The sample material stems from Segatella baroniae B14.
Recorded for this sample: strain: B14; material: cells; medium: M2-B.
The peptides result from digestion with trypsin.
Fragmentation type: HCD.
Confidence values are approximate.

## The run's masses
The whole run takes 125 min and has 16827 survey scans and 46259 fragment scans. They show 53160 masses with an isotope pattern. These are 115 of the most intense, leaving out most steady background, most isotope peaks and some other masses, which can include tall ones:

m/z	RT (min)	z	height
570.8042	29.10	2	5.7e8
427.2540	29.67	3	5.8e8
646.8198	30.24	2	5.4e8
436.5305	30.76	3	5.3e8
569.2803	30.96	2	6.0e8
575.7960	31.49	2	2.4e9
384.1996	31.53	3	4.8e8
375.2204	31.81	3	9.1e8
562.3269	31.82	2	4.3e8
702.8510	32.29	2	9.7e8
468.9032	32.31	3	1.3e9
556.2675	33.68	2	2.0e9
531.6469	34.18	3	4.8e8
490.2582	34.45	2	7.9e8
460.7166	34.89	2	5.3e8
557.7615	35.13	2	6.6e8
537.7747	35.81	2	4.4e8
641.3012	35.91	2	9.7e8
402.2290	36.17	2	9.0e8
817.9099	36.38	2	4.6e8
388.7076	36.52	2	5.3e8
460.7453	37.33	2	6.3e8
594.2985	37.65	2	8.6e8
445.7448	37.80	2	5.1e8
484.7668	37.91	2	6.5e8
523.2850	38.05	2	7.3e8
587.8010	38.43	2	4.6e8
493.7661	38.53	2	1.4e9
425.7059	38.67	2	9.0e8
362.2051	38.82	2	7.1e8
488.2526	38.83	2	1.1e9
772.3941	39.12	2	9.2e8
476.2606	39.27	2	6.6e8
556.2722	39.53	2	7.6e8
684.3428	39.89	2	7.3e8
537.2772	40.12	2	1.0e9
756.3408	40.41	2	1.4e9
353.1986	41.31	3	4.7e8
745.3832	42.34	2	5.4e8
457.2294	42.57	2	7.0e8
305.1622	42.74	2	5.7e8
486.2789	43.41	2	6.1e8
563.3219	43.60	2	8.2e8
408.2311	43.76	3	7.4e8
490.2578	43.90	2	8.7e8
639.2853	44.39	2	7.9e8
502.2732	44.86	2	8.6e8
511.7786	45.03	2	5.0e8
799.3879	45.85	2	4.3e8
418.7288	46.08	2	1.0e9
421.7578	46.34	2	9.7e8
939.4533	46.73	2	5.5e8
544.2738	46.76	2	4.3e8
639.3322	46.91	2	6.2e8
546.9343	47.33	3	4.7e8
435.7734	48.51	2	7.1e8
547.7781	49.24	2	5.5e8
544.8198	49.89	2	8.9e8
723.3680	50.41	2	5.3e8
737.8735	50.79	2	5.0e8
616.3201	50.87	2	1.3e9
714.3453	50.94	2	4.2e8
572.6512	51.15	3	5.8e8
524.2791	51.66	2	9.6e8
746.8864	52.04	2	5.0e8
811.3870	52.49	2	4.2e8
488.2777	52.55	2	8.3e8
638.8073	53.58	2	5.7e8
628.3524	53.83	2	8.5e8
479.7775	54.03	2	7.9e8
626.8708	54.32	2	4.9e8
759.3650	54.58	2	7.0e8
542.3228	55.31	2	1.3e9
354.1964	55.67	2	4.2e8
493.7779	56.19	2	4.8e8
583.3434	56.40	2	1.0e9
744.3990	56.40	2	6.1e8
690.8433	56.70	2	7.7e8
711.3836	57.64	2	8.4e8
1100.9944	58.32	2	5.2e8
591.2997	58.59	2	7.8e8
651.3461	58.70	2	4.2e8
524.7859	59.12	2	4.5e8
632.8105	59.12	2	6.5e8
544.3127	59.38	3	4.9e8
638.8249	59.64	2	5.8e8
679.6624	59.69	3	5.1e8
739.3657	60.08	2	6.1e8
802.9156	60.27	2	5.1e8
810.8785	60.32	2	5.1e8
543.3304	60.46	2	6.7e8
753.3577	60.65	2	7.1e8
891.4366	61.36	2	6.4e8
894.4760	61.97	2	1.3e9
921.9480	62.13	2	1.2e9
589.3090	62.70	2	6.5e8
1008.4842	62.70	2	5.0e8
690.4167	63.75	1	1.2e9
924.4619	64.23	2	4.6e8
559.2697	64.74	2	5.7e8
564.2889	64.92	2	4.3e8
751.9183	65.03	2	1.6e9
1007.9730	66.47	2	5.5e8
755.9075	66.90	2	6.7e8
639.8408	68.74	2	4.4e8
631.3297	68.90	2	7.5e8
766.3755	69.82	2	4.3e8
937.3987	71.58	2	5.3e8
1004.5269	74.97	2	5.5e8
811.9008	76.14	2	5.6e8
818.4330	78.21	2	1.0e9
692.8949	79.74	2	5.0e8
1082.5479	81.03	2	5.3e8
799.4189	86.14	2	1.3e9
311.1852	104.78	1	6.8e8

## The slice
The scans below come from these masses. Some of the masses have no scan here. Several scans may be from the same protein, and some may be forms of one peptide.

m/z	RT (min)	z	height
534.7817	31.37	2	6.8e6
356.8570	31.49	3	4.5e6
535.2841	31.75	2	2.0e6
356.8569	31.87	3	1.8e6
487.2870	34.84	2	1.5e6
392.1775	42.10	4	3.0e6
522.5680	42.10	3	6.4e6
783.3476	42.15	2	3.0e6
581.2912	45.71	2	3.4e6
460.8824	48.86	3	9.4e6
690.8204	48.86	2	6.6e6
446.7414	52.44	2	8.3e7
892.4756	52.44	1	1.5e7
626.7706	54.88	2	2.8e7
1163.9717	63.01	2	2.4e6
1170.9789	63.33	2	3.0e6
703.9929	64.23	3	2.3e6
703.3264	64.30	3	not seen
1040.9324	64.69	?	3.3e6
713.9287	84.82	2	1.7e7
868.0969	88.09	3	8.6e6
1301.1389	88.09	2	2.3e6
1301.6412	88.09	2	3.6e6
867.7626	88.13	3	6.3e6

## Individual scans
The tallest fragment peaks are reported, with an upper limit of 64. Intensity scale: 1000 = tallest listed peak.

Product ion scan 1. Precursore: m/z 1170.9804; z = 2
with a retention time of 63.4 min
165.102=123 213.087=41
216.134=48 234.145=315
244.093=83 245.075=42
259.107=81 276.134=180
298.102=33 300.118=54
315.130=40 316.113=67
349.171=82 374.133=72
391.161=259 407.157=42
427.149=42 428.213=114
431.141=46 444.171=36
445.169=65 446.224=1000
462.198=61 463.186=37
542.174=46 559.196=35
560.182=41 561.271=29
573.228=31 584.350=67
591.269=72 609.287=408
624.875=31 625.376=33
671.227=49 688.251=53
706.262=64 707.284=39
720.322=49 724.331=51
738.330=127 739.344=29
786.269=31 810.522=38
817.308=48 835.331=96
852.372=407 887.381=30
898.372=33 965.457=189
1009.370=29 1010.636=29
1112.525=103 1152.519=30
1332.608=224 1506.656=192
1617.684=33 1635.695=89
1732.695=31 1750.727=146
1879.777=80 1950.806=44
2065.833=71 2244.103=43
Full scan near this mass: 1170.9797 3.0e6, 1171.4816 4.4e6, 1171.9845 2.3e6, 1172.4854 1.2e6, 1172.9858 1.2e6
Potential peptides:
* FQDAEDEC[+71.0371]YGFINEYPDSK	very likely
Fragment annotation: 213.087 is int(PD), 216.134 is y2-H2O, 234.145 is y2, 244.093 is int(QD), 245.075 is int(ED), 259.107 is b2-NH3, 276.134 is b2, 298.102 is int(DAE-H2O), 300.118 is int(PDS), 315.130 is int(QDA), 316.113 is int(DAE), 349.171 is y3, 374.133 is b3-NH3, 391.161 is b3, 407.157 is int(NEY), 428.213 is y4-H2O, 431.141 is int(DAED), 444.171 is int(QDAE), 445.169 is b4-NH3, 446.224 is y4, 462.198 is b4, 463.186 is int(YPDS), 573.228 is b5-H2O, 609.287 is y5, 688.251 is b6-H2O, 706.262 is b6, 720.322 is y6-H2O, 738.330 is y6, 852.372 is y7, 965.457 is y8, 1112.525 is y9, 1152.519 is y10-NH3, 1332.608 is y11, 1506.656 is y12, 1617.684 is y13-H2O, 1635.695 is y13, 1750.727 is y14, 1879.777 is y15, 1950.806 is y16, 2065.833 is y17

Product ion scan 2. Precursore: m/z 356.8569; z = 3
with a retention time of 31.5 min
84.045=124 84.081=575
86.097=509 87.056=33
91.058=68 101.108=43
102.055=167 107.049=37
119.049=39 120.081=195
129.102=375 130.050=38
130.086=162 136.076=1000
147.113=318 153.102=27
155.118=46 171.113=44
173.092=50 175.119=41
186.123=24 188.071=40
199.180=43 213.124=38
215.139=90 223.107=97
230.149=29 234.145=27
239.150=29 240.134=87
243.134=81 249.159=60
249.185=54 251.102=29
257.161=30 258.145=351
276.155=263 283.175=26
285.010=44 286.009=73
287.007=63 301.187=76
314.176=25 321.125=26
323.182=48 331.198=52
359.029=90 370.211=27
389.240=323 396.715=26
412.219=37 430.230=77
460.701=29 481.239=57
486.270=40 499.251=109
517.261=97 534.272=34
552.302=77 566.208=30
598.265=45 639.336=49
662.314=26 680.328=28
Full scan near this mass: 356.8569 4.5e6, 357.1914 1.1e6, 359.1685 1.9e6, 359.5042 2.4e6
Potential peptides:
* KTAESYIEK	near certain
Fragment annotation: 84.045 is immonium E-H2O, 84.081 is immonium K-NH3, 86.097 is immonium L/I, 101.108 is a1, 102.055 is immonium E, 129.102 is y1-H2O, 130.086 is y1-NH3, 136.076 is immonium Y, 147.113 is y1, 173.092 is int(TA), 213.124 is b2-NH3, 215.139 is int(IE-CO), 223.107 is int(SY-CO), 230.149 is b2, 243.134 is int(IE), 251.102 is int(SY), 258.145 is y2-H2O, 276.155 is y2, 283.175 is b3-H2O, 301.187 is b3, 389.240 is y3, 412.219 is b4-H2O, 430.230 is b4, 499.251 is b5-H2O, 517.261 is b5, 552.302 is y4, 639.336 is y5, 662.314 is b6-H2O, 680.328 is b6

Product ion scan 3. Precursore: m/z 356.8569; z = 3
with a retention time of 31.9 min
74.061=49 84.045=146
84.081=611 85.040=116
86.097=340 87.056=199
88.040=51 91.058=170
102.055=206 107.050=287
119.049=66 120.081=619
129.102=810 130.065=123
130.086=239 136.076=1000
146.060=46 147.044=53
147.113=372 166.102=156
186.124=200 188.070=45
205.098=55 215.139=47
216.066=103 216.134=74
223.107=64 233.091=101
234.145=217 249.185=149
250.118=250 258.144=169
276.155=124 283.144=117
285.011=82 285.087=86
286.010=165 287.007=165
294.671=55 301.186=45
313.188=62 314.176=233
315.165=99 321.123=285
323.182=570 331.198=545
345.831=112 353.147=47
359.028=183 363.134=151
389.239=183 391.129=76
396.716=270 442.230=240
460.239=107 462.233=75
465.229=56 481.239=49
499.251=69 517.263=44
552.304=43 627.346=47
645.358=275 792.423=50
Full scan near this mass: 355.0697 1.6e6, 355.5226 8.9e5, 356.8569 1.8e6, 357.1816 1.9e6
The same precursor as scan 2 and at about the same time. Recurring here: scan 2's b3, b5, y1, y2, y3 and y4.
Potential peptides:
* KTAESYIEK	near certain
Fragment annotation: 74.061 is y1++, 84.045 is immonium E-H2O, 84.081 is immonium K-NH3, 86.097 is immonium L/I, 102.055 is immonium E, 129.102 is y1-H2O, 130.086 is y1-NH3, 136.076 is immonium Y, 147.113 is y1, 258.144 is y2-H2O, 276.155 is y2, 301.186 is b3, 389.239 is y3, 499.251 is b5-H2O, 517.263 is b5, 552.304 is y4

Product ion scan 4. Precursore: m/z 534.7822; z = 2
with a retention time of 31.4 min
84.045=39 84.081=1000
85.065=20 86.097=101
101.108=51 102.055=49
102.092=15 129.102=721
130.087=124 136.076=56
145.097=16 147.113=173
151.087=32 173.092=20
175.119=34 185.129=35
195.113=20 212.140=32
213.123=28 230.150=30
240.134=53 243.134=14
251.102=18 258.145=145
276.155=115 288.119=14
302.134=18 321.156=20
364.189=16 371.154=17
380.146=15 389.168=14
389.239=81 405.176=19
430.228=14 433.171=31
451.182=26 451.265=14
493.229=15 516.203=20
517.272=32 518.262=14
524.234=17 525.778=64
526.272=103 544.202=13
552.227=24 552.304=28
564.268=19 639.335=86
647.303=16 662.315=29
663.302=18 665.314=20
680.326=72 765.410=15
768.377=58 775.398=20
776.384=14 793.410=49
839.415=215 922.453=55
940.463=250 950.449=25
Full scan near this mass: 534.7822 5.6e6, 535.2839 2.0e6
The same neutral mass as scan 2, at another charge and at about the same time. Shared peaks include scan 2's b2, b4, b6, y1, y2, y3, y4 and y5.
Potential peptides:
* KTAESYIEK	near certain
Fragment annotation: 84.045 is immonium E-H2O, 84.081 is immonium K-NH3, 86.097 is immonium L/I, 101.108 is a1, 102.055 is immonium E, 129.102 is y1-H2O, 130.087 is y1-NH3, 136.076 is immonium Y, 145.097 is int(TA-CO), 147.113 is y1, 173.092 is int(TA), 212.140 is b2-H2O, 213.123 is b2-NH3, 230.150 is b2, 243.134 is int(IE), 251.102 is int(SY), 258.145 is y2-H2O, 276.155 is y2, 288.119 is int(AES), 302.134 is int(TAE), 364.189 is int(SYI), 380.146 is int(ESY), 389.168 is int(TAES), 389.239 is y3, 430.228 is b4, 451.182 is int(AESY), 493.229 is int(ESYI), 525.778 is prec-H2O++, 526.272 is prec-NH3++, 552.304 is y4, 639.335 is y5, 662.315 is b6-H2O, 663.302 is b6-NH3, 680.326 is b6, 765.410 is a7, 768.377 is y6, 775.398 is b7-H2O, 776.384 is b7-NH3, 793.410 is b7, 839.415 is y7, 922.453 is b8, 940.463 is y8

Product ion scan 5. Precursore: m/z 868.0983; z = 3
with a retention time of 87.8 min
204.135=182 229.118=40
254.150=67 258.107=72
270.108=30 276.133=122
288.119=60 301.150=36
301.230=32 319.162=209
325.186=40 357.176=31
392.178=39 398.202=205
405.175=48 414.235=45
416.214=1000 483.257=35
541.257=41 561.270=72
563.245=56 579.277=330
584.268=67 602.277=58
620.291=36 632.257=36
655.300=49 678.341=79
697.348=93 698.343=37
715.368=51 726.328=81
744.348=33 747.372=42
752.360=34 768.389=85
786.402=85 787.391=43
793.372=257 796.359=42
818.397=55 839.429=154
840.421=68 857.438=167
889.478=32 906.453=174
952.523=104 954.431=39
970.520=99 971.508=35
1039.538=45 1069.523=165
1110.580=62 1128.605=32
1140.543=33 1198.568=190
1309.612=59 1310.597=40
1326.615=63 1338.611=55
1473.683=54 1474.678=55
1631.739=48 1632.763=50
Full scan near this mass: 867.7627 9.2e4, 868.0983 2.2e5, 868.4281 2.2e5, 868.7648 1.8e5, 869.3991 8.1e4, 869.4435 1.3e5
Potential peptides:
* LDQSGTIAAISAFQEYLDVYPDGK with an M+1 precursor	near certain
Fragment annotation: 204.135 is y2, 229.118 is b2, 258.107 is int(QE), 270.108 is int(PDG), 276.133 is int(FQ), 301.150 is y3-H2O, 319.162 is y3, 357.176 is b3, 398.202 is y4-H2O, 405.175 is int(FQE), 416.214 is y4, 561.270 is y5-H2O, 579.277 is y5, 584.268 is b6-H2O, 602.277 is b6, 655.300 is y11-NH3++, 678.341 is y6, 697.348 is b7-H2O, 698.343 is b7-NH3, 715.368 is b7, 768.389 is b8-H2O, 786.402 is b8, 793.372 is y7, 839.429 is b9-H2O, 840.421 is b9-NH3, 857.438 is b9, 906.453 is y8, 952.523 is b10-H2O, 970.520 is b10, 1039.538 is b11-H2O, 1069.523 is y9, 1110.580 is b12-H2O, 1128.605 is b12, 1198.568 is y10, 1309.612 is y11-NH3, 1326.615 is y11, 1473.683 is y12, 1474.678 is y12 isotope, 1631.739 is y14

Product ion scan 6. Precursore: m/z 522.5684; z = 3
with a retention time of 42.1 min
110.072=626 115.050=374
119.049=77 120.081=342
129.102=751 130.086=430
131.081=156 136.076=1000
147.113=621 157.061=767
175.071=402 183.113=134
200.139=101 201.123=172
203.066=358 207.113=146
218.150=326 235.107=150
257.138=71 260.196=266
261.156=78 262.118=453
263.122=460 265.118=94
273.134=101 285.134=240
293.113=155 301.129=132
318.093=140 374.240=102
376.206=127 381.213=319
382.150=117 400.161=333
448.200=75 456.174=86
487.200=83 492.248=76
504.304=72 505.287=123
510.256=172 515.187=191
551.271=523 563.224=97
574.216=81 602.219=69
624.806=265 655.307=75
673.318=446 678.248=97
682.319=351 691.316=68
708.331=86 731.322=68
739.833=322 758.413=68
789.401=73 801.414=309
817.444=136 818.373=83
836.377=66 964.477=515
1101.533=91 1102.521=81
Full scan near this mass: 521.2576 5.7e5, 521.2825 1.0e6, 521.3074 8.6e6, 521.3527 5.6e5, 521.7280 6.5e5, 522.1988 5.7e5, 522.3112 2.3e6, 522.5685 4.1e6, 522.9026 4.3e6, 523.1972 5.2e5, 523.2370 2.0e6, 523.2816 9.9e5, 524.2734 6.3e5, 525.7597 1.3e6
Potential peptides:
* SDDFHYKYEYAK	near certain
Fragment annotation: 110.072 is immonium H, 120.081 is immonium F, 129.102 is y1-H2O, 130.086 is y1-NH3, 136.076 is immonium Y, 147.113 is y1, 175.071 is a2, 200.139 is y2-H2O, 201.123 is y2-NH3, 203.066 is b2, 207.113 is int(YA-CO), 218.150 is y2, 235.107 is int(YA), 257.138 is int(FH-CO), 265.118 is int(YE-CO), 273.134 is int(HY-CO), 285.134 is int(FH), 293.113 is int(YE), 301.129 is int(HY), 318.093 is b3, 381.213 is y3, 400.161 is int(DFH), 448.200 is int(FHY), 456.174 is int(YEY), 492.248 is y4-H2O, 510.256 is y4, 515.187 is int(DDFH), 551.271 is y8++, 563.224 is int(DFHY), 602.219 is b5, 624.806 is y9++, 655.307 is y5-H2O, 673.318 is y5, 682.319 is y10++, 731.322 is y11-NH3++, 739.833 is y11++, 801.414 is y6, 964.477 is y7, 1101.533 is y8

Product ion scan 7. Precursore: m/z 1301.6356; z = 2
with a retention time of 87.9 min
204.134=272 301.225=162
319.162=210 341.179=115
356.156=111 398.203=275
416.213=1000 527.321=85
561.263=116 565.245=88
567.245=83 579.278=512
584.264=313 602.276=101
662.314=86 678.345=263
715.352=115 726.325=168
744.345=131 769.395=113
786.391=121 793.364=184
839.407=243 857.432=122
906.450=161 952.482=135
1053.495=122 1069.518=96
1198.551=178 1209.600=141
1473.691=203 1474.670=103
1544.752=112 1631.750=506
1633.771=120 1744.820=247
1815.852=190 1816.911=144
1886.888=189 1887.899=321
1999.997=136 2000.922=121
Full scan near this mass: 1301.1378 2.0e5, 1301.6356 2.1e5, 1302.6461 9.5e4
Potential peptides:
* LDQSGTIAAISAFQEYLDVYPDGK with an M+1 precursor	near certain
Fragment annotation: 204.134 is y2, 319.162 is y3, 398.203 is y4-H2O, 416.213 is y4, 561.263 is y5-H2O, 579.278 is y5, 584.264 is b6-H2O, 602.276 is b6, 678.345 is y6, 715.352 is b7, 786.391 is b8, 793.364 is y7, 857.432 is b9, 906.450 is y8, 1069.518 is y9, 1198.551 is y10, 1473.691 is y12, 1544.752 is y13, 1631.750 is y14, 1744.820 is y15, 1815.852 is y16, 1886.888 is y17, 1887.899 is y17 isotope, 1999.997 is y18

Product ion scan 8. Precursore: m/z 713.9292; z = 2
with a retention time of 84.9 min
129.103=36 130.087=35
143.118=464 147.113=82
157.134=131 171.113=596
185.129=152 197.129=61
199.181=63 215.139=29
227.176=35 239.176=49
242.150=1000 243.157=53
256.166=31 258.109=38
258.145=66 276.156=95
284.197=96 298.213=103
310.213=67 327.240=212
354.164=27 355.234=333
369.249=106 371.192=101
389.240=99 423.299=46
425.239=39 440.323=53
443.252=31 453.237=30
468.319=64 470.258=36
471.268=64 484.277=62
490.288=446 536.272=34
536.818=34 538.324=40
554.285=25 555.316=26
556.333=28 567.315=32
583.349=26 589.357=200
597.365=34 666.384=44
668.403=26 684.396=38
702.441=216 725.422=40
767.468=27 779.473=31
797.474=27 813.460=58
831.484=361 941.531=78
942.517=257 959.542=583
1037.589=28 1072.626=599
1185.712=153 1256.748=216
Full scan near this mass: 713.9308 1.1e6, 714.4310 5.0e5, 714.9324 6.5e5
Potential peptides:
* AVALLQELVTLEK	near certain
Fragment annotation: 129.103 is y1-H2O, 130.087 is y1-NH3, 143.118 is a2, 147.113 is y1, 157.134 is int(AL-CO), 171.113 is b2, 185.129 is int(AL), 197.129 is int(TL-H2O), 199.181 is int(LL-CO), 215.139 is int(TL), 227.176 is int(LL), 242.150 is b3, 258.109 is int(QE), 258.145 is y2-H2O, 276.156 is y2, 284.197 is int(VAL), 298.213 is int(ALL), 327.240 is a4, 355.234 is b4, 371.192 is int(LQE), 389.240 is y3, 440.323 is a5, 443.252 is int(ELVT), 468.319 is b5, 470.258 is int(QELV), 471.268 is y8-H2O++, 484.277 is int(LLQE), 490.288 is y4, 536.818 is y9++, 589.357 is y5, 702.441 is y6, 725.422 is b7, 831.484 is y7, 941.531 is y8-H2O, 942.517 is y8-NH3, 959.542 is y8, 1072.626 is y9, 1185.712 is y10, 1256.748 is y11

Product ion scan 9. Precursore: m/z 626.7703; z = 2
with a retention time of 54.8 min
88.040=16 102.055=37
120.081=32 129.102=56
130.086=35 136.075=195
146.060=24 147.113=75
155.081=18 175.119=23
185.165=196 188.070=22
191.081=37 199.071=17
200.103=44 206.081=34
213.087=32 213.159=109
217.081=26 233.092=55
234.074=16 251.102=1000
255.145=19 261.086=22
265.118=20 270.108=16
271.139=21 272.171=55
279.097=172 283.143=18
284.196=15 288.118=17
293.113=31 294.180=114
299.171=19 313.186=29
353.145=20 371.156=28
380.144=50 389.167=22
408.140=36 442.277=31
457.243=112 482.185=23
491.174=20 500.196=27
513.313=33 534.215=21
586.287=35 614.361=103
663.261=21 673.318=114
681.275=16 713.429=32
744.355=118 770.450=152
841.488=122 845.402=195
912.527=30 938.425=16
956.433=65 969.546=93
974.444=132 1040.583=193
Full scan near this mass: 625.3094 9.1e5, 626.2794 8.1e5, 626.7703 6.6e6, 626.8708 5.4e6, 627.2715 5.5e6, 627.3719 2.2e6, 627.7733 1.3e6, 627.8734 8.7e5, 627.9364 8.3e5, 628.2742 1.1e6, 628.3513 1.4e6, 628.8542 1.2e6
Potential peptides:
* DYETASEYFK	near certain
Fragment annotation: 88.040 is a1, 102.055 is immonium E, 120.081 is immonium F, 129.102 is y1-H2O, 130.086 is y1-NH3, 136.075 is immonium Y, 147.113 is y1, 199.071 is int(SE-H2O), 217.081 is int(SE), 251.102 is a2, 261.086 is b2-H2O, 265.118 is int(YE-CO), 270.108 is int(ASE-H2O), 279.097 is b2, 288.118 is int(ASE), 293.113 is int(YE), 294.180 is y2, 380.144 is a3, 389.167 is int(ETAS), 408.140 is b3, 457.243 is y3, 491.174 is b4-H2O, 586.287 is y4, 673.318 is y5, 744.355 is y6, 845.402 is y7, 956.433 is y8-H2O, 974.444 is y8
Further peaks fit a co-eluting peptide: LVAGAAGVTAGIPR/2 at m/z 626.87, with 175.119 is y1, 213.159 is b2, 272.171 is y2, 284.196 is b3, 442.277 is y4, 513.313 is y5, 614.361 is y6, 713.429 is y7, 770.450 is y8, 841.488 is y9, 912.527 is y10, 969.546 is y11, 1040.583 is y12

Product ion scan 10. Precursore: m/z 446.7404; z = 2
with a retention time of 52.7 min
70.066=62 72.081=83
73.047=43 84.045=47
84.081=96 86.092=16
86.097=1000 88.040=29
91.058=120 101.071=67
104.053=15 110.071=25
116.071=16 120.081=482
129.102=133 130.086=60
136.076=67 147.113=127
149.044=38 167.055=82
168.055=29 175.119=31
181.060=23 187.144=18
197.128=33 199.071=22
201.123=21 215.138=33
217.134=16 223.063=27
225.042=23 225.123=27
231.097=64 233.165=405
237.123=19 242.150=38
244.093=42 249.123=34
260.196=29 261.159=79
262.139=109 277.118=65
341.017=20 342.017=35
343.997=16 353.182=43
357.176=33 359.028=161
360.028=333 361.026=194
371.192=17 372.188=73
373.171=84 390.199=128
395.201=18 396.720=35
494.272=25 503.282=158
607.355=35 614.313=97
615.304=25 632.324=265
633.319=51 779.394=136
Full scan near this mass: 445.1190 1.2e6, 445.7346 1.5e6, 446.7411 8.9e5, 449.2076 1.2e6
Potential peptides:
* LFELQDK	near certain
Fragment annotation: 84.045 is immonium E-H2O, 84.081 is immonium K-NH3, 86.097 is immonium L/I, 88.040 is immonium D, 101.071 is immonium Q, 120.081 is immonium F, 129.102 is y1-H2O, 130.086 is y1-NH3, 147.113 is y1, 233.165 is a2, 242.150 is int(LQ), 244.093 is int(QD), 249.123 is int(FE-CO), 261.159 is b2, 262.139 is y2, 277.118 is int(FE), 353.182 is int(ELQ-H2O), 357.176 is int(LQD), 371.192 is int(ELQ), 372.188 is b3-H2O, 373.171 is y3-NH3, 390.199 is b3, 503.282 is b4, 614.313 is b5-NH3, 632.324 is y5, 779.394 is y6

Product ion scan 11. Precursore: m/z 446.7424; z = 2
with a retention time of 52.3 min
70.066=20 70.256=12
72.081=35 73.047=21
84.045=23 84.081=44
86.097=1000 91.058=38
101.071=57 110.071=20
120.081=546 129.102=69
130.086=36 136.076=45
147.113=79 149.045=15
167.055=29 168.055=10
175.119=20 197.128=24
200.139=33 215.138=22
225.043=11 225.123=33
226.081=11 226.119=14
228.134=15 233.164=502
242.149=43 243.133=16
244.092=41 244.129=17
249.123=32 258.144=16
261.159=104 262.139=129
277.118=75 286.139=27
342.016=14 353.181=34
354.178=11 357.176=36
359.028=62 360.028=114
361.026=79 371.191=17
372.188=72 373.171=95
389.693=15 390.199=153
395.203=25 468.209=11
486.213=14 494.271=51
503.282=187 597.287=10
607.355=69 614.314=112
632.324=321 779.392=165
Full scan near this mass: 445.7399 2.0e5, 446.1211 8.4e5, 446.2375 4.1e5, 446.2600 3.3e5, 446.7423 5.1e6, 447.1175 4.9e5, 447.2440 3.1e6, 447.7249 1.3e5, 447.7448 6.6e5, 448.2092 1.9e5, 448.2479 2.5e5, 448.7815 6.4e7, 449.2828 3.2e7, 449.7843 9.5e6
Same precursor as scan 10 and at about the same time. The peaks in common include scan 10's b2, b3, b4, y1, y2, y5 and y6.
Potential peptides:
* LFELQDK	near certain
Fragment annotation: 84.045 is immonium E-H2O, 84.081 is immonium K-NH3, 86.097 is immonium L/I, 101.071 is immonium Q, 120.081 is immonium F, 129.102 is y1-H2O, 130.086 is y1-NH3, 147.113 is y1, 215.138 is int(EL-CO), 225.123 is int(EL-H2O), 233.164 is a2, 242.149 is int(LQ), 243.133 is int(EL), 244.092 is int(QD), 244.129 is y2-H2O, 249.123 is int(FE-CO), 261.159 is b2, 262.139 is y2, 277.118 is int(FE), 353.181 is int(ELQ-H2O), 357.176 is int(LQD), 371.191 is int(ELQ), 372.188 is b3-H2O, 373.171 is y3-NH3, 390.199 is b3, 503.282 is b4, 614.314 is b5-NH3, 632.324 is y5, 779.392 is y6

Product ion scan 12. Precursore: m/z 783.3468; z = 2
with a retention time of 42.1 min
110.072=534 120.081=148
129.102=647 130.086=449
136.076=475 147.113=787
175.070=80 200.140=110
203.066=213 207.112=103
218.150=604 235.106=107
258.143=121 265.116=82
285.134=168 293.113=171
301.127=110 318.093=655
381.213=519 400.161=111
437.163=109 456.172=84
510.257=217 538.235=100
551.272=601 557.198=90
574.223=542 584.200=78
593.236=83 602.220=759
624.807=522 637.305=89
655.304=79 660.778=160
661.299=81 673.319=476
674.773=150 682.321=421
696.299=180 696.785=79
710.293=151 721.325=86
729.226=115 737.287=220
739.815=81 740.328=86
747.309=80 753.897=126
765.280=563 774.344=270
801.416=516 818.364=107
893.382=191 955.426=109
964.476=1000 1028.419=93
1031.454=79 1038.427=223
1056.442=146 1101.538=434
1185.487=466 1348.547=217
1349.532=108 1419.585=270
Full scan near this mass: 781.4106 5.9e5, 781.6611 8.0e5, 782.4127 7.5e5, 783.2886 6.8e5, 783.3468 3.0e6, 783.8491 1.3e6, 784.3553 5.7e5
Same neutral mass as scan 6, in a different charge state and at about the same time. Recurring here: scan 6's y4, y5, y6, y7, y8, y8++, y9++ and y10++.
Potential peptides:
* SDDFHYKYEYAK	near certain
Fragment annotation: 110.072 is immonium H, 120.081 is immonium F, 129.102 is y1-H2O, 130.086 is y1-NH3, 136.076 is immonium Y, 147.113 is y1, 175.070 is a2, 200.140 is y2-H2O, 203.066 is b2, 207.112 is int(YA-CO), 218.150 is y2, 235.106 is int(YA), 265.116 is int(YE-CO), 285.134 is int(FH), 293.113 is int(YE), 318.093 is b3, 381.213 is y3, 400.161 is int(DFH), 510.257 is y4, 551.272 is y8++, 574.223 is a5, 602.220 is b5, 624.807 is y9++, 655.304 is y5-H2O, 673.319 is y5, 674.773 is b10++, 682.321 is y10++, 710.293 is b11++, 737.287 is a6, 765.280 is b6, 774.344 is prec-H2O++, 801.416 is y6, 893.382 is b7, 964.476 is y7, 1038.427 is b8-H2O, 1056.442 is b8, 1101.538 is y8, 1185.487 is b9, 1348.547 is b10, 1419.585 is b11

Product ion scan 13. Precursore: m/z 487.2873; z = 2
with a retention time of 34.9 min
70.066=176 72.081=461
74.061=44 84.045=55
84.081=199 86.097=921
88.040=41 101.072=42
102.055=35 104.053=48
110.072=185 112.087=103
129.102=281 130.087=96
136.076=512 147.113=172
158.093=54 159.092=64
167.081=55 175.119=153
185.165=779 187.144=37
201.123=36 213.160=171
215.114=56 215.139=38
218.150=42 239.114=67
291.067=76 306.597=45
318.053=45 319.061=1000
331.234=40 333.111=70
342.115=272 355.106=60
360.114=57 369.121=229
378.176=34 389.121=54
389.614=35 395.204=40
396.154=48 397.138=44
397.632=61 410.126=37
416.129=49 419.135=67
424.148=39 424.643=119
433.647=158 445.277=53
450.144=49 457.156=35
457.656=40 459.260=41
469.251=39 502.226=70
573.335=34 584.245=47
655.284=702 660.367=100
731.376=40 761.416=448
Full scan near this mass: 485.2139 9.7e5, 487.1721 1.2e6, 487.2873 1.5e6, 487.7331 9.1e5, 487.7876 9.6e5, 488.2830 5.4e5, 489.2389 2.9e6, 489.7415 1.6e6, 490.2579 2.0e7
Potential peptides:
* VITSQNALK	very likely
Fragment annotation: 72.081 is immonium V, 74.061 is immonium T, 84.045 is immonium Q-NH3, 84.081 is immonium K-NH3, 86.097 is immonium L/I, 101.072 is immonium Q, 129.102 is y1-H2O, 130.087 is y1-NH3, 147.113 is y1, 185.165 is a2, 213.160 is b2, 331.234 is y3, 445.277 is y4, 573.335 is y5, 660.367 is y6, 761.416 is y7

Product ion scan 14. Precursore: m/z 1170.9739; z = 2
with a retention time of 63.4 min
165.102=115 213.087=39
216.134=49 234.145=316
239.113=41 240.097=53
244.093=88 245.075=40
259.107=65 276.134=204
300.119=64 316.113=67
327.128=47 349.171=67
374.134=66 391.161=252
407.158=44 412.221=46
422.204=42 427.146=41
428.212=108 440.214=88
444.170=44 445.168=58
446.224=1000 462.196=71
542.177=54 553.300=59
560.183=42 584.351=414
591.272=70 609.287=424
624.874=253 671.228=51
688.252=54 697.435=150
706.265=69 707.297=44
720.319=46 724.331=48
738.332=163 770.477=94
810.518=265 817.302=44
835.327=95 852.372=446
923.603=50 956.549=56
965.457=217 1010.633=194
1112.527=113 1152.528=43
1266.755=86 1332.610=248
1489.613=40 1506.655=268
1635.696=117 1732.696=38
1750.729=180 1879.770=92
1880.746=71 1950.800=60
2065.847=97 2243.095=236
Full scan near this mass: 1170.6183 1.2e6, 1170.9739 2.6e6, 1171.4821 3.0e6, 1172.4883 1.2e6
Same precursor as scan 1 and at about the same time. The peaks in common include scan 1's y9, y11, y12, y13, y14, y15, y16 and y17.
Potential peptides:
* FQDAEDEC[+71.0371]YGFINEYPDSK	very likely
Fragment annotation: 213.087 is int(PD), 216.134 is y2-H2O, 234.145 is y2, 244.093 is int(QD), 245.075 is int(ED), 259.107 is b2-NH3, 276.134 is b2, 300.119 is int(PDS), 316.113 is int(DAE), 349.171 is y3, 374.134 is b3-NH3, 391.161 is b3, 407.158 is int(NEY), 428.212 is y4-H2O, 444.170 is int(QDAE), 445.168 is b4-NH3, 446.224 is y4, 462.196 is b4, 591.272 is y5-H2O, 609.287 is y5, 688.252 is b6-H2O, 706.265 is b6, 720.319 is y6-H2O, 738.332 is y6, 817.302 is b7-H2O, 852.372 is y7, 965.457 is y8, 1112.527 is y9, 1152.528 is y10-NH3, 1332.610 is y11, 1506.655 is y12, 1635.696 is y13, 1732.696 is b14, 1750.729 is y14, 1879.770 is y15, 1950.800 is y16, 2065.847 is y17

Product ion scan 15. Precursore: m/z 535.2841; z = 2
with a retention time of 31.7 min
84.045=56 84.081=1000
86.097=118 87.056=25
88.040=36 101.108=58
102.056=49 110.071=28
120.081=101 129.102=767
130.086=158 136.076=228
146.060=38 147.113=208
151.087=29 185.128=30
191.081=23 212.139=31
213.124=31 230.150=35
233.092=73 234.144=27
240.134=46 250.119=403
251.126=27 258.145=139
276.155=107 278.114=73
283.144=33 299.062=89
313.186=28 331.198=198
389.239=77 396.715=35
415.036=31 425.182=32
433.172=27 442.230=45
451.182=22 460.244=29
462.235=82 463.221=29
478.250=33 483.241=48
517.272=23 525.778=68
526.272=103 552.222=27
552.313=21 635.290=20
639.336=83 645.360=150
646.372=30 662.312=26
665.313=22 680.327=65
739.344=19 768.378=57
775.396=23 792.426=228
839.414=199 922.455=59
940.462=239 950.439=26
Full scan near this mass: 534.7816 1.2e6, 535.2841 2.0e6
Potential peptides:
* KTAESYIEK with an M+1 precursor	near certain
Fragment annotation: 84.045 is immonium E-H2O, 84.081 is immonium K-NH3, 86.097 is immonium L/I, 101.108 is a1, 102.056 is immonium E, 129.102 is y1-H2O, 130.086 is y1-NH3, 136.076 is immonium Y, 147.113 is y1, 212.139 is b2-H2O, 213.124 is b2-NH3, 230.150 is b2, 258.145 is y2-H2O, 276.155 is y2, 389.239 is y3, 451.182 is int(AESY), 525.778 is prec-H2O++, 526.272 is prec-NH3++, 639.336 is y5, 662.312 is b6-H2O, 680.327 is b6, 768.378 is y6, 775.396 is b7-H2O, 839.414 is y7, 922.455 is b8, 940.462 is y8

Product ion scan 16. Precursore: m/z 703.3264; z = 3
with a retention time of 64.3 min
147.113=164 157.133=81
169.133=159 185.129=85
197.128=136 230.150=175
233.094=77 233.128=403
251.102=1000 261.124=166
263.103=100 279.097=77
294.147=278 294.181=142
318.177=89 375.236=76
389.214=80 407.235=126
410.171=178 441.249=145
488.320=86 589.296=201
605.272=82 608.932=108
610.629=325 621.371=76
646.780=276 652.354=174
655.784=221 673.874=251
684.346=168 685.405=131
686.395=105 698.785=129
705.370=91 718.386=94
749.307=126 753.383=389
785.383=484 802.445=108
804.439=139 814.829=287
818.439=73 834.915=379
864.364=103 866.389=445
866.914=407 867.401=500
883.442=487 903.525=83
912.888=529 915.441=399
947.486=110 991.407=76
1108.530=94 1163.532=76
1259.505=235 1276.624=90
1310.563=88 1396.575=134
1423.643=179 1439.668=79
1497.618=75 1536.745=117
Potential peptides:
* DYPYSDNREEFATLIM[+15.9949]K	near certain
Fragment annotation: 147.113 is y1, 230.150 is y2-CH4SO, 251.102 is a2, 279.097 is b2, 294.147 is y2, 407.235 is y3, 610.629 is y15+++, 621.371 is y5, 652.354 is y11-CH4SO++, 684.346 is y11++, 753.383 is y13-CH4SO++, 785.383 is y13++, 834.915 is y14-CH4SO++, 866.914 is y14++, 883.442 is y15-CH4SO++, 915.441 is y15++

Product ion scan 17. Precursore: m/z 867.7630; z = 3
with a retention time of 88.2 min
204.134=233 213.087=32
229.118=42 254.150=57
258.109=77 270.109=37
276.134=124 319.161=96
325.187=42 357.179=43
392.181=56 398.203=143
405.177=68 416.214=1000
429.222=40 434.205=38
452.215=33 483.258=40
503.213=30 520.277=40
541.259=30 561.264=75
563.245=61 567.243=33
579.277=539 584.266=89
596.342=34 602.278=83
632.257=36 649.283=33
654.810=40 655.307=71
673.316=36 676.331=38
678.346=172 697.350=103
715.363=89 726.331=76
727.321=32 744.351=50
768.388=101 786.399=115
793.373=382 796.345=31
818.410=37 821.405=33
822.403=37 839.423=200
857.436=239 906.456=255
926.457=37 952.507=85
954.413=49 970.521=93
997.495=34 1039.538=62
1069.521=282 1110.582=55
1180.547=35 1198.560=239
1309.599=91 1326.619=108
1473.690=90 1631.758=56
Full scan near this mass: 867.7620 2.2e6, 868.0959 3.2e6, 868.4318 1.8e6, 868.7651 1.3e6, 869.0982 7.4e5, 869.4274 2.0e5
Potential peptides:
* LDQSGTIAAISAFQEYLDVYPDGK	near certain
Fragment annotation: 204.134 is y2, 213.087 is int(PD), 229.118 is b2, 258.109 is int(QE), 270.109 is int(PDG), 276.134 is int(FQ), 319.161 is y3, 357.179 is b3, 392.181 is int(YLD), 398.203 is y4-H2O, 405.177 is int(FQE), 416.214 is y4, 434.205 is int(SAFQ), 561.264 is y5-H2O, 579.277 is y5, 584.266 is b6-H2O, 602.278 is b6, 654.810 is y11-H2O++, 655.307 is y11-NH3++, 678.346 is y6, 697.350 is b7-H2O, 715.363 is b7, 768.388 is b8-H2O, 786.399 is b8, 793.373 is y7, 839.423 is b9-H2O, 857.436 is b9, 906.456 is y8, 952.507 is b10-H2O, 970.521 is b10, 1039.538 is b11-H2O, 1069.521 is y9, 1110.582 is b12-H2O, 1180.547 is y10-H2O, 1198.560 is y10, 1309.599 is y11-NH3, 1326.619 is y11, 1473.690 is y12, 1631.758 is y14

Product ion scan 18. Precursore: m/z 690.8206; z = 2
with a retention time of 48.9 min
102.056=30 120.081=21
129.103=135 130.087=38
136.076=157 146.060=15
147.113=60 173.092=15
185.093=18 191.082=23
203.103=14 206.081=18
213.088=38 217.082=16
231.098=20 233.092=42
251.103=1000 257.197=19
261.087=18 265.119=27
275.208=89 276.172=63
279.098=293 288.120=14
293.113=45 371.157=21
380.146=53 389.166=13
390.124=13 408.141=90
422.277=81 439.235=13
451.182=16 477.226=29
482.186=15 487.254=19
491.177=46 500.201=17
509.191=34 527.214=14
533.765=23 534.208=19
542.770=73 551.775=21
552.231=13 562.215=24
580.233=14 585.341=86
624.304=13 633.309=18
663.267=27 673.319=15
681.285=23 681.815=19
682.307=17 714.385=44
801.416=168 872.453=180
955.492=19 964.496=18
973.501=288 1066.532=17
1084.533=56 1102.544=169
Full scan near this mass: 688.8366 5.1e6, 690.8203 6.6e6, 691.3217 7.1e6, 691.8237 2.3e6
Relative to scan 9, this peptide measures about 128.10 Da heavier. Recurring here: that scan's b2, b3 and y1. Moved by the same mass: scan 9's y2 to 422.277 (y3 here), y3 to 585.341 (y4 here), y4 to 714.385 (y5 here), y5 to 801.416 (y6 here), y6 to 872.453 (y7 here).
Potential peptides:
* DYETASEYFKK	near certain
Fragment annotation: 102.056 is immonium E, 120.081 is immonium F, 129.103 is y1-H2O, 130.087 is y1-NH3, 136.076 is immonium Y, 147.113 is y1, 173.092 is int(TA), 203.103 is int(ET-CO), 213.088 is int(ET-H2O), 217.082 is int(SE), 231.098 is int(ET), 251.103 is a2, 257.197 is y2-H2O, 261.087 is b2-H2O, 265.119 is int(YE-CO), 275.208 is y2, 276.172 is int(FK), 279.098 is b2, 288.120 is int(ASE), 293.113 is int(YE), 380.146 is a3, 389.166 is int(ETAS), 408.141 is b3, 422.277 is y3, 439.235 is int(YFK), 451.182 is int(ASEY), 487.254 is y8++, 491.177 is b4-H2O, 509.191 is b4, 527.214 is int(SEYF), 542.770 is y9-H2O++, 551.775 is y9++, 562.215 is b5-H2O, 585.341 is y4, 624.304 is y10-H2O++, 633.309 is y10++, 681.815 is prec-H2O++, 682.307 is prec-NH3++, 714.385 is y5, 801.416 is y6, 872.453 is y7, 955.492 is y8-H2O, 973.501 is y8, 1084.533 is y9-H2O, 1102.544 is y9

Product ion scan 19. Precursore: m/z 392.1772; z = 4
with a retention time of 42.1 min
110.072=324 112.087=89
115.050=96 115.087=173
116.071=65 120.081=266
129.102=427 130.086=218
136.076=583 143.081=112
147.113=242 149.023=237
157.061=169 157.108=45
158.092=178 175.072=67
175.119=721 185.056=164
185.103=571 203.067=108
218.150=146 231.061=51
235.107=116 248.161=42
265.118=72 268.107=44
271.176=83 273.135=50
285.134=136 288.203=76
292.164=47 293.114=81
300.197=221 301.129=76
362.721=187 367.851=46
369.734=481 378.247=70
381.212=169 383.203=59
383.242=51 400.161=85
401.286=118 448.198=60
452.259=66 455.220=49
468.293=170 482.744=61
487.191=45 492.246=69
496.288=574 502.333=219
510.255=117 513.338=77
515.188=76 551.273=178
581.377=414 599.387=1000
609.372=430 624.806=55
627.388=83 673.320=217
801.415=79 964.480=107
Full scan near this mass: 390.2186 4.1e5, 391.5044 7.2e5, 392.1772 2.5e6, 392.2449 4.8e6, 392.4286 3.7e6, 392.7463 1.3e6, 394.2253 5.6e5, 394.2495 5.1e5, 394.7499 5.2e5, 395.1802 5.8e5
The same neutral mass as scan 12, in a different charge state and at about the same time. Recurring here: that scan's y2, y3, y4, y5, y6, y7, y8++ and y9++.
Potential peptides:
* SDDFHYKYEYAK	near certain
Fragment annotation: 110.072 is immonium H, 120.081 is immonium F, 129.102 is y1-H2O, 130.086 is y1-NH3, 136.076 is immonium Y, 147.113 is y1, 175.072 is a2, 185.056 is b2-H2O, 203.067 is b2, 218.150 is y2, 367.851 is y8+++, 381.212 is y3, 400.161 is int(DFH), 448.198 is int(FHY), 455.220 is y10+++, 482.744 is y7++, 492.246 is y4-H2O, 510.255 is y4, 515.188 is int(DDFH), 551.273 is y8++, 624.806 is y9++, 673.320 is y5, 801.415 is y6, 964.480 is y7

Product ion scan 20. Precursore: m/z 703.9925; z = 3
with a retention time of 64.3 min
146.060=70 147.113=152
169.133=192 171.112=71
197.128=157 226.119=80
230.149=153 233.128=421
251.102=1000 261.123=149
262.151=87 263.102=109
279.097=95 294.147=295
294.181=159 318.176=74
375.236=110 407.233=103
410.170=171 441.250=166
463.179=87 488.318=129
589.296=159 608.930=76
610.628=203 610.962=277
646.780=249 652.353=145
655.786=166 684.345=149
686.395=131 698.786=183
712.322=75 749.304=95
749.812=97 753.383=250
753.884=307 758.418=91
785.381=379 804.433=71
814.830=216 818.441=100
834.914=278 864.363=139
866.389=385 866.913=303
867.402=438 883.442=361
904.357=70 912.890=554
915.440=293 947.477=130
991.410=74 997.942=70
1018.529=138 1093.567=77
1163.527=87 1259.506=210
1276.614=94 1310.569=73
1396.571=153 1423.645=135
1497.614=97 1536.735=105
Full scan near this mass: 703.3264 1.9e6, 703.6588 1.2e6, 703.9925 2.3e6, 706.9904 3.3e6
Potential peptides:
* DYPYSDNREEFATLIM[+15.9949]K with an M+2 precursor	very likely
Fragment annotation: 147.113 is y1, 230.149 is y2-CH4SO, 251.102 is a2, 279.097 is b2, 294.147 is y2, 407.233 is y3, 463.179 is int(PYSD), 610.628 is y15+++, 610.962 is y15+++ isotope, 753.383 is y13-CH4SO++, 753.884 is y13-CH4SO++ isotope, 785.381 is y13++, 834.914 is y14-CH4SO++, 866.913 is y14++, 883.442 is y15-CH4SO++, 915.440 is y15++

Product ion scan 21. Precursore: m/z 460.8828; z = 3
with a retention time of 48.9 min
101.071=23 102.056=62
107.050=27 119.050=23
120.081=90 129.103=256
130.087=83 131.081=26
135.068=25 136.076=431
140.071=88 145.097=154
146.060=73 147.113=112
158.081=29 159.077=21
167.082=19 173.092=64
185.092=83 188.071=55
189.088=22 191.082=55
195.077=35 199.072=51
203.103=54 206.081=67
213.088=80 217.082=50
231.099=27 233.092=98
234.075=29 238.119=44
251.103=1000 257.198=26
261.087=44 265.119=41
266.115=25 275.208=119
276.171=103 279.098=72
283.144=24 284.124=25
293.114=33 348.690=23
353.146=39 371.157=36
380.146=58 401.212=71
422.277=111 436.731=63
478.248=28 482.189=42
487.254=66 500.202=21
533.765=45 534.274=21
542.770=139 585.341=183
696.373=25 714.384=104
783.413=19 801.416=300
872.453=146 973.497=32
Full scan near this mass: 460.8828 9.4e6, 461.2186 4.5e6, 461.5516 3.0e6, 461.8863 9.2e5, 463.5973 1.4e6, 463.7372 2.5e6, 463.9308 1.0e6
The same neutral mass as scan 18, in a different charge state and at about the same time. Recurring here: that scan's y2, y3, y4, y5, y6, y7, y8 and y8++.
Potential peptides:
* DYETASEYFKK	near certain
Fragment annotation: 102.056 is immonium E, 120.081 is immonium F, 129.103 is y1-H2O, 130.087 is y1-NH3, 131.081 is int(AS-CO), 136.076 is immonium Y, 145.097 is int(TA-CO), 147.113 is y1, 159.077 is int(AS), 173.092 is int(TA), 189.088 is int(SE-CO), 199.072 is int(SE-H2O), 203.103 is int(ET-CO), 213.088 is int(ET-H2O), 217.082 is int(SE), 231.099 is int(ET), 251.103 is a2, 257.198 is y2-H2O, 261.087 is b2-H2O, 265.119 is int(YE-CO), 275.208 is y2, 276.171 is int(FK), 279.098 is b2, 293.114 is int(YE), 348.690 is y5-H2O++, 380.146 is a3, 401.212 is y6++, 422.277 is y3, 436.731 is y7++, 478.248 is y8-H2O++, 487.254 is y8++, 542.770 is y9-H2O++, 585.341 is y4, 696.373 is y5-H2O, 714.384 is y5, 783.413 is y6-H2O, 801.416 is y6, 872.453 is y7, 973.497 is y8

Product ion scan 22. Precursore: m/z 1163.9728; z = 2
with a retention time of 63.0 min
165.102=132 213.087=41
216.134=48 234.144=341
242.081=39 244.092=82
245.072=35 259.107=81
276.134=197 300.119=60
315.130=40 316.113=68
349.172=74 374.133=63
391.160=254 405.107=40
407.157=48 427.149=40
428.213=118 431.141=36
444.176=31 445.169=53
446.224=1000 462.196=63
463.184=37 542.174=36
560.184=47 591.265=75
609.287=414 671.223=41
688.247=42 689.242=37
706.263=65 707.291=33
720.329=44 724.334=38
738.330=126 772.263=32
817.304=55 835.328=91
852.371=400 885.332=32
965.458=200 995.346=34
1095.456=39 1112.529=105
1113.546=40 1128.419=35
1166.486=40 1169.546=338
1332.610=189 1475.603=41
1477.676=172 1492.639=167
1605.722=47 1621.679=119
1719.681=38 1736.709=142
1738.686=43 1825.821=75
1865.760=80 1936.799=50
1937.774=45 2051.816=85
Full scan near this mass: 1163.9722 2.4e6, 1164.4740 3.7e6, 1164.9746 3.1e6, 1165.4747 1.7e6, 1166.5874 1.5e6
Against scan 14, this peptide measures about 14.00 Da lighter. Recurring here: scan 14's y3, y4, y5, y6, y7, y8, y9 and y11. Moved by the same mass: scan 14's y12 to 1492.639, y13 to 1621.679, y14 to 1736.709, y15 to 1865.760, y16 to 1936.799.
Potential peptides:
* FQDAEDEC[+57.0215]YGFINEYPDSK	near certain
Fragment annotation: 213.087 is int(PD), 216.134 is y2-H2O, 234.144 is y2, 244.092 is int(QD), 259.107 is b2-NH3, 276.134 is b2, 300.119 is int(PDS), 315.130 is int(QDA), 316.113 is int(DAE), 349.172 is y3, 374.133 is b3-NH3, 391.160 is b3, 405.107 is int(DEC[+57.0215]), 407.157 is int(NEY), 428.213 is y4-H2O, 431.141 is int(DAED), 445.169 is b4-NH3, 446.224 is y4, 462.196 is b4, 463.184 is int(YPDS), 609.287 is y5, 689.242 is b6-NH3, 706.263 is b6, 738.330 is y6, 817.304 is b7-H2O, 852.371 is y7, 965.458 is y8, 995.346 is b8, 1112.529 is y9, 1169.546 is y10, 1332.610 is y11, 1492.639 is y12, 1621.679 is y13, 1719.681 is y14-NH3, 1736.709 is y14, 1865.760 is y15, 1936.799 is y16, 2051.816 is y17

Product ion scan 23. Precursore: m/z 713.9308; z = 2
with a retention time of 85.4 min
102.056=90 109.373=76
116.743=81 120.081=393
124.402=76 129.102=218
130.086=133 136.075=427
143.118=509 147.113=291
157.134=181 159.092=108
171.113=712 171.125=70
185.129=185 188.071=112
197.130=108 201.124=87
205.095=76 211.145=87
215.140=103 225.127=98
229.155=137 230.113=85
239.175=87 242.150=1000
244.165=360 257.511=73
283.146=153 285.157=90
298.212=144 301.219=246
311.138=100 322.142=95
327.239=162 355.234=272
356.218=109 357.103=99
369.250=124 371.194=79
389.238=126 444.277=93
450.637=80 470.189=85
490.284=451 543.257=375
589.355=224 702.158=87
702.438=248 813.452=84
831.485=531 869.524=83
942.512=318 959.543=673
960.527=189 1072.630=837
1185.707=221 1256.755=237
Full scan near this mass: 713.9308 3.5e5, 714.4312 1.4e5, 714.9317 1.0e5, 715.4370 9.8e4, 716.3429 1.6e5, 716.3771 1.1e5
The same precursor as scan 8 and at about the same time. Recurring here: that scan's y4, y5, y6, y7, y8, y9, y10 and y11.
Potential peptides:
* AVALLQELVTLEK	near certain
Fragment annotation: 102.056 is immonium E, 129.102 is y1-H2O, 130.086 is y1-NH3, 143.118 is a2, 147.113 is y1, 157.134 is int(AL-CO), 171.113 is b2, 185.129 is int(AL), 197.130 is int(TL-H2O), 201.124 is int(VT), 215.140 is int(TL), 242.150 is b3, 298.212 is int(ALL), 327.239 is a4, 355.234 is b4, 371.194 is int(LQE), 389.238 is y3, 490.284 is y4, 589.355 is y5, 702.438 is y6, 831.485 is y7, 942.512 is y8-NH3, 959.543 is y8, 1072.630 is y9, 1185.707 is y10, 1256.755 is y11

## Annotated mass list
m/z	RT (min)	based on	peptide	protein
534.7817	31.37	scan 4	KTAESYIEK	yfiO
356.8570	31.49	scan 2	KTAESYIEK	yfiO
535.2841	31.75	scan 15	KTAESYIEK with an M+1 precursor	yfiO
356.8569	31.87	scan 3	KTAESYIEK	yfiO
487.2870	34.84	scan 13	VITSQNALK	yfiO
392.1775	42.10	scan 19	SDDFHYKYEYAK	yfiO
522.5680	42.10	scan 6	SDDFHYKYEYAK	yfiO
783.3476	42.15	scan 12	SDDFHYKYEYAK	yfiO
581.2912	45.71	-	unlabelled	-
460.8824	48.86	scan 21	DYETASEYFKK	yfiO
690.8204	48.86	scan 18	DYETASEYFKK	yfiO
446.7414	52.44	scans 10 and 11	LFELQDK	yfiO
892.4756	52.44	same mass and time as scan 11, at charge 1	LFELQDK	yfiO
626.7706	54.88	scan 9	DYETASEYFK	yfiO
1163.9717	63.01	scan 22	FQDAEDEC[+57.0215]YGFINEYPDSK	yfiO
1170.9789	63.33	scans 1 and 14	FQDAEDEC[+71.0371]YGFINEYPDSK	yfiO
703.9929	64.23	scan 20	DYPYSDNREEFATLIM[+15.9949]K with an M+2 precursor	yfiO
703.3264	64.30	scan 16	DYPYSDNREEFATLIM[+15.9949]K	yfiO
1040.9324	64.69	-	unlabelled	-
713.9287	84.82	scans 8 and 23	AVALLQELVTLEK	yfiO
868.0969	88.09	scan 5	LDQSGTIAAISAFQEYLDVYPDGK with an M+1 precursor	yfiO
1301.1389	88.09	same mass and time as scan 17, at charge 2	LDQSGTIAAISAFQEYLDVYPDGK	yfiO
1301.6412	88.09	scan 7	LDQSGTIAAISAFQEYLDVYPDGK with an M+1 precursor	yfiO
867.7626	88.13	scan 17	LDQSGTIAAISAFQEYLDVYPDGK	yfiO

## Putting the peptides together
- Scans 1, 2, 3, 4, 5, 6, 7, 8, 9, 10, 11, 12, 13, 14, 15, 16, 17, 18, 19, 20, 21, 22 and 23: 10 peptides of Outer membrane assembly lipoprotein YfiO (yfiO, D8DYB0, Segatella baroniae). These scans cover residues 28-39, 50-62, 83-93, 124-147, 156-162, 195-220, 238-256 and 259-267 of its 281 residues.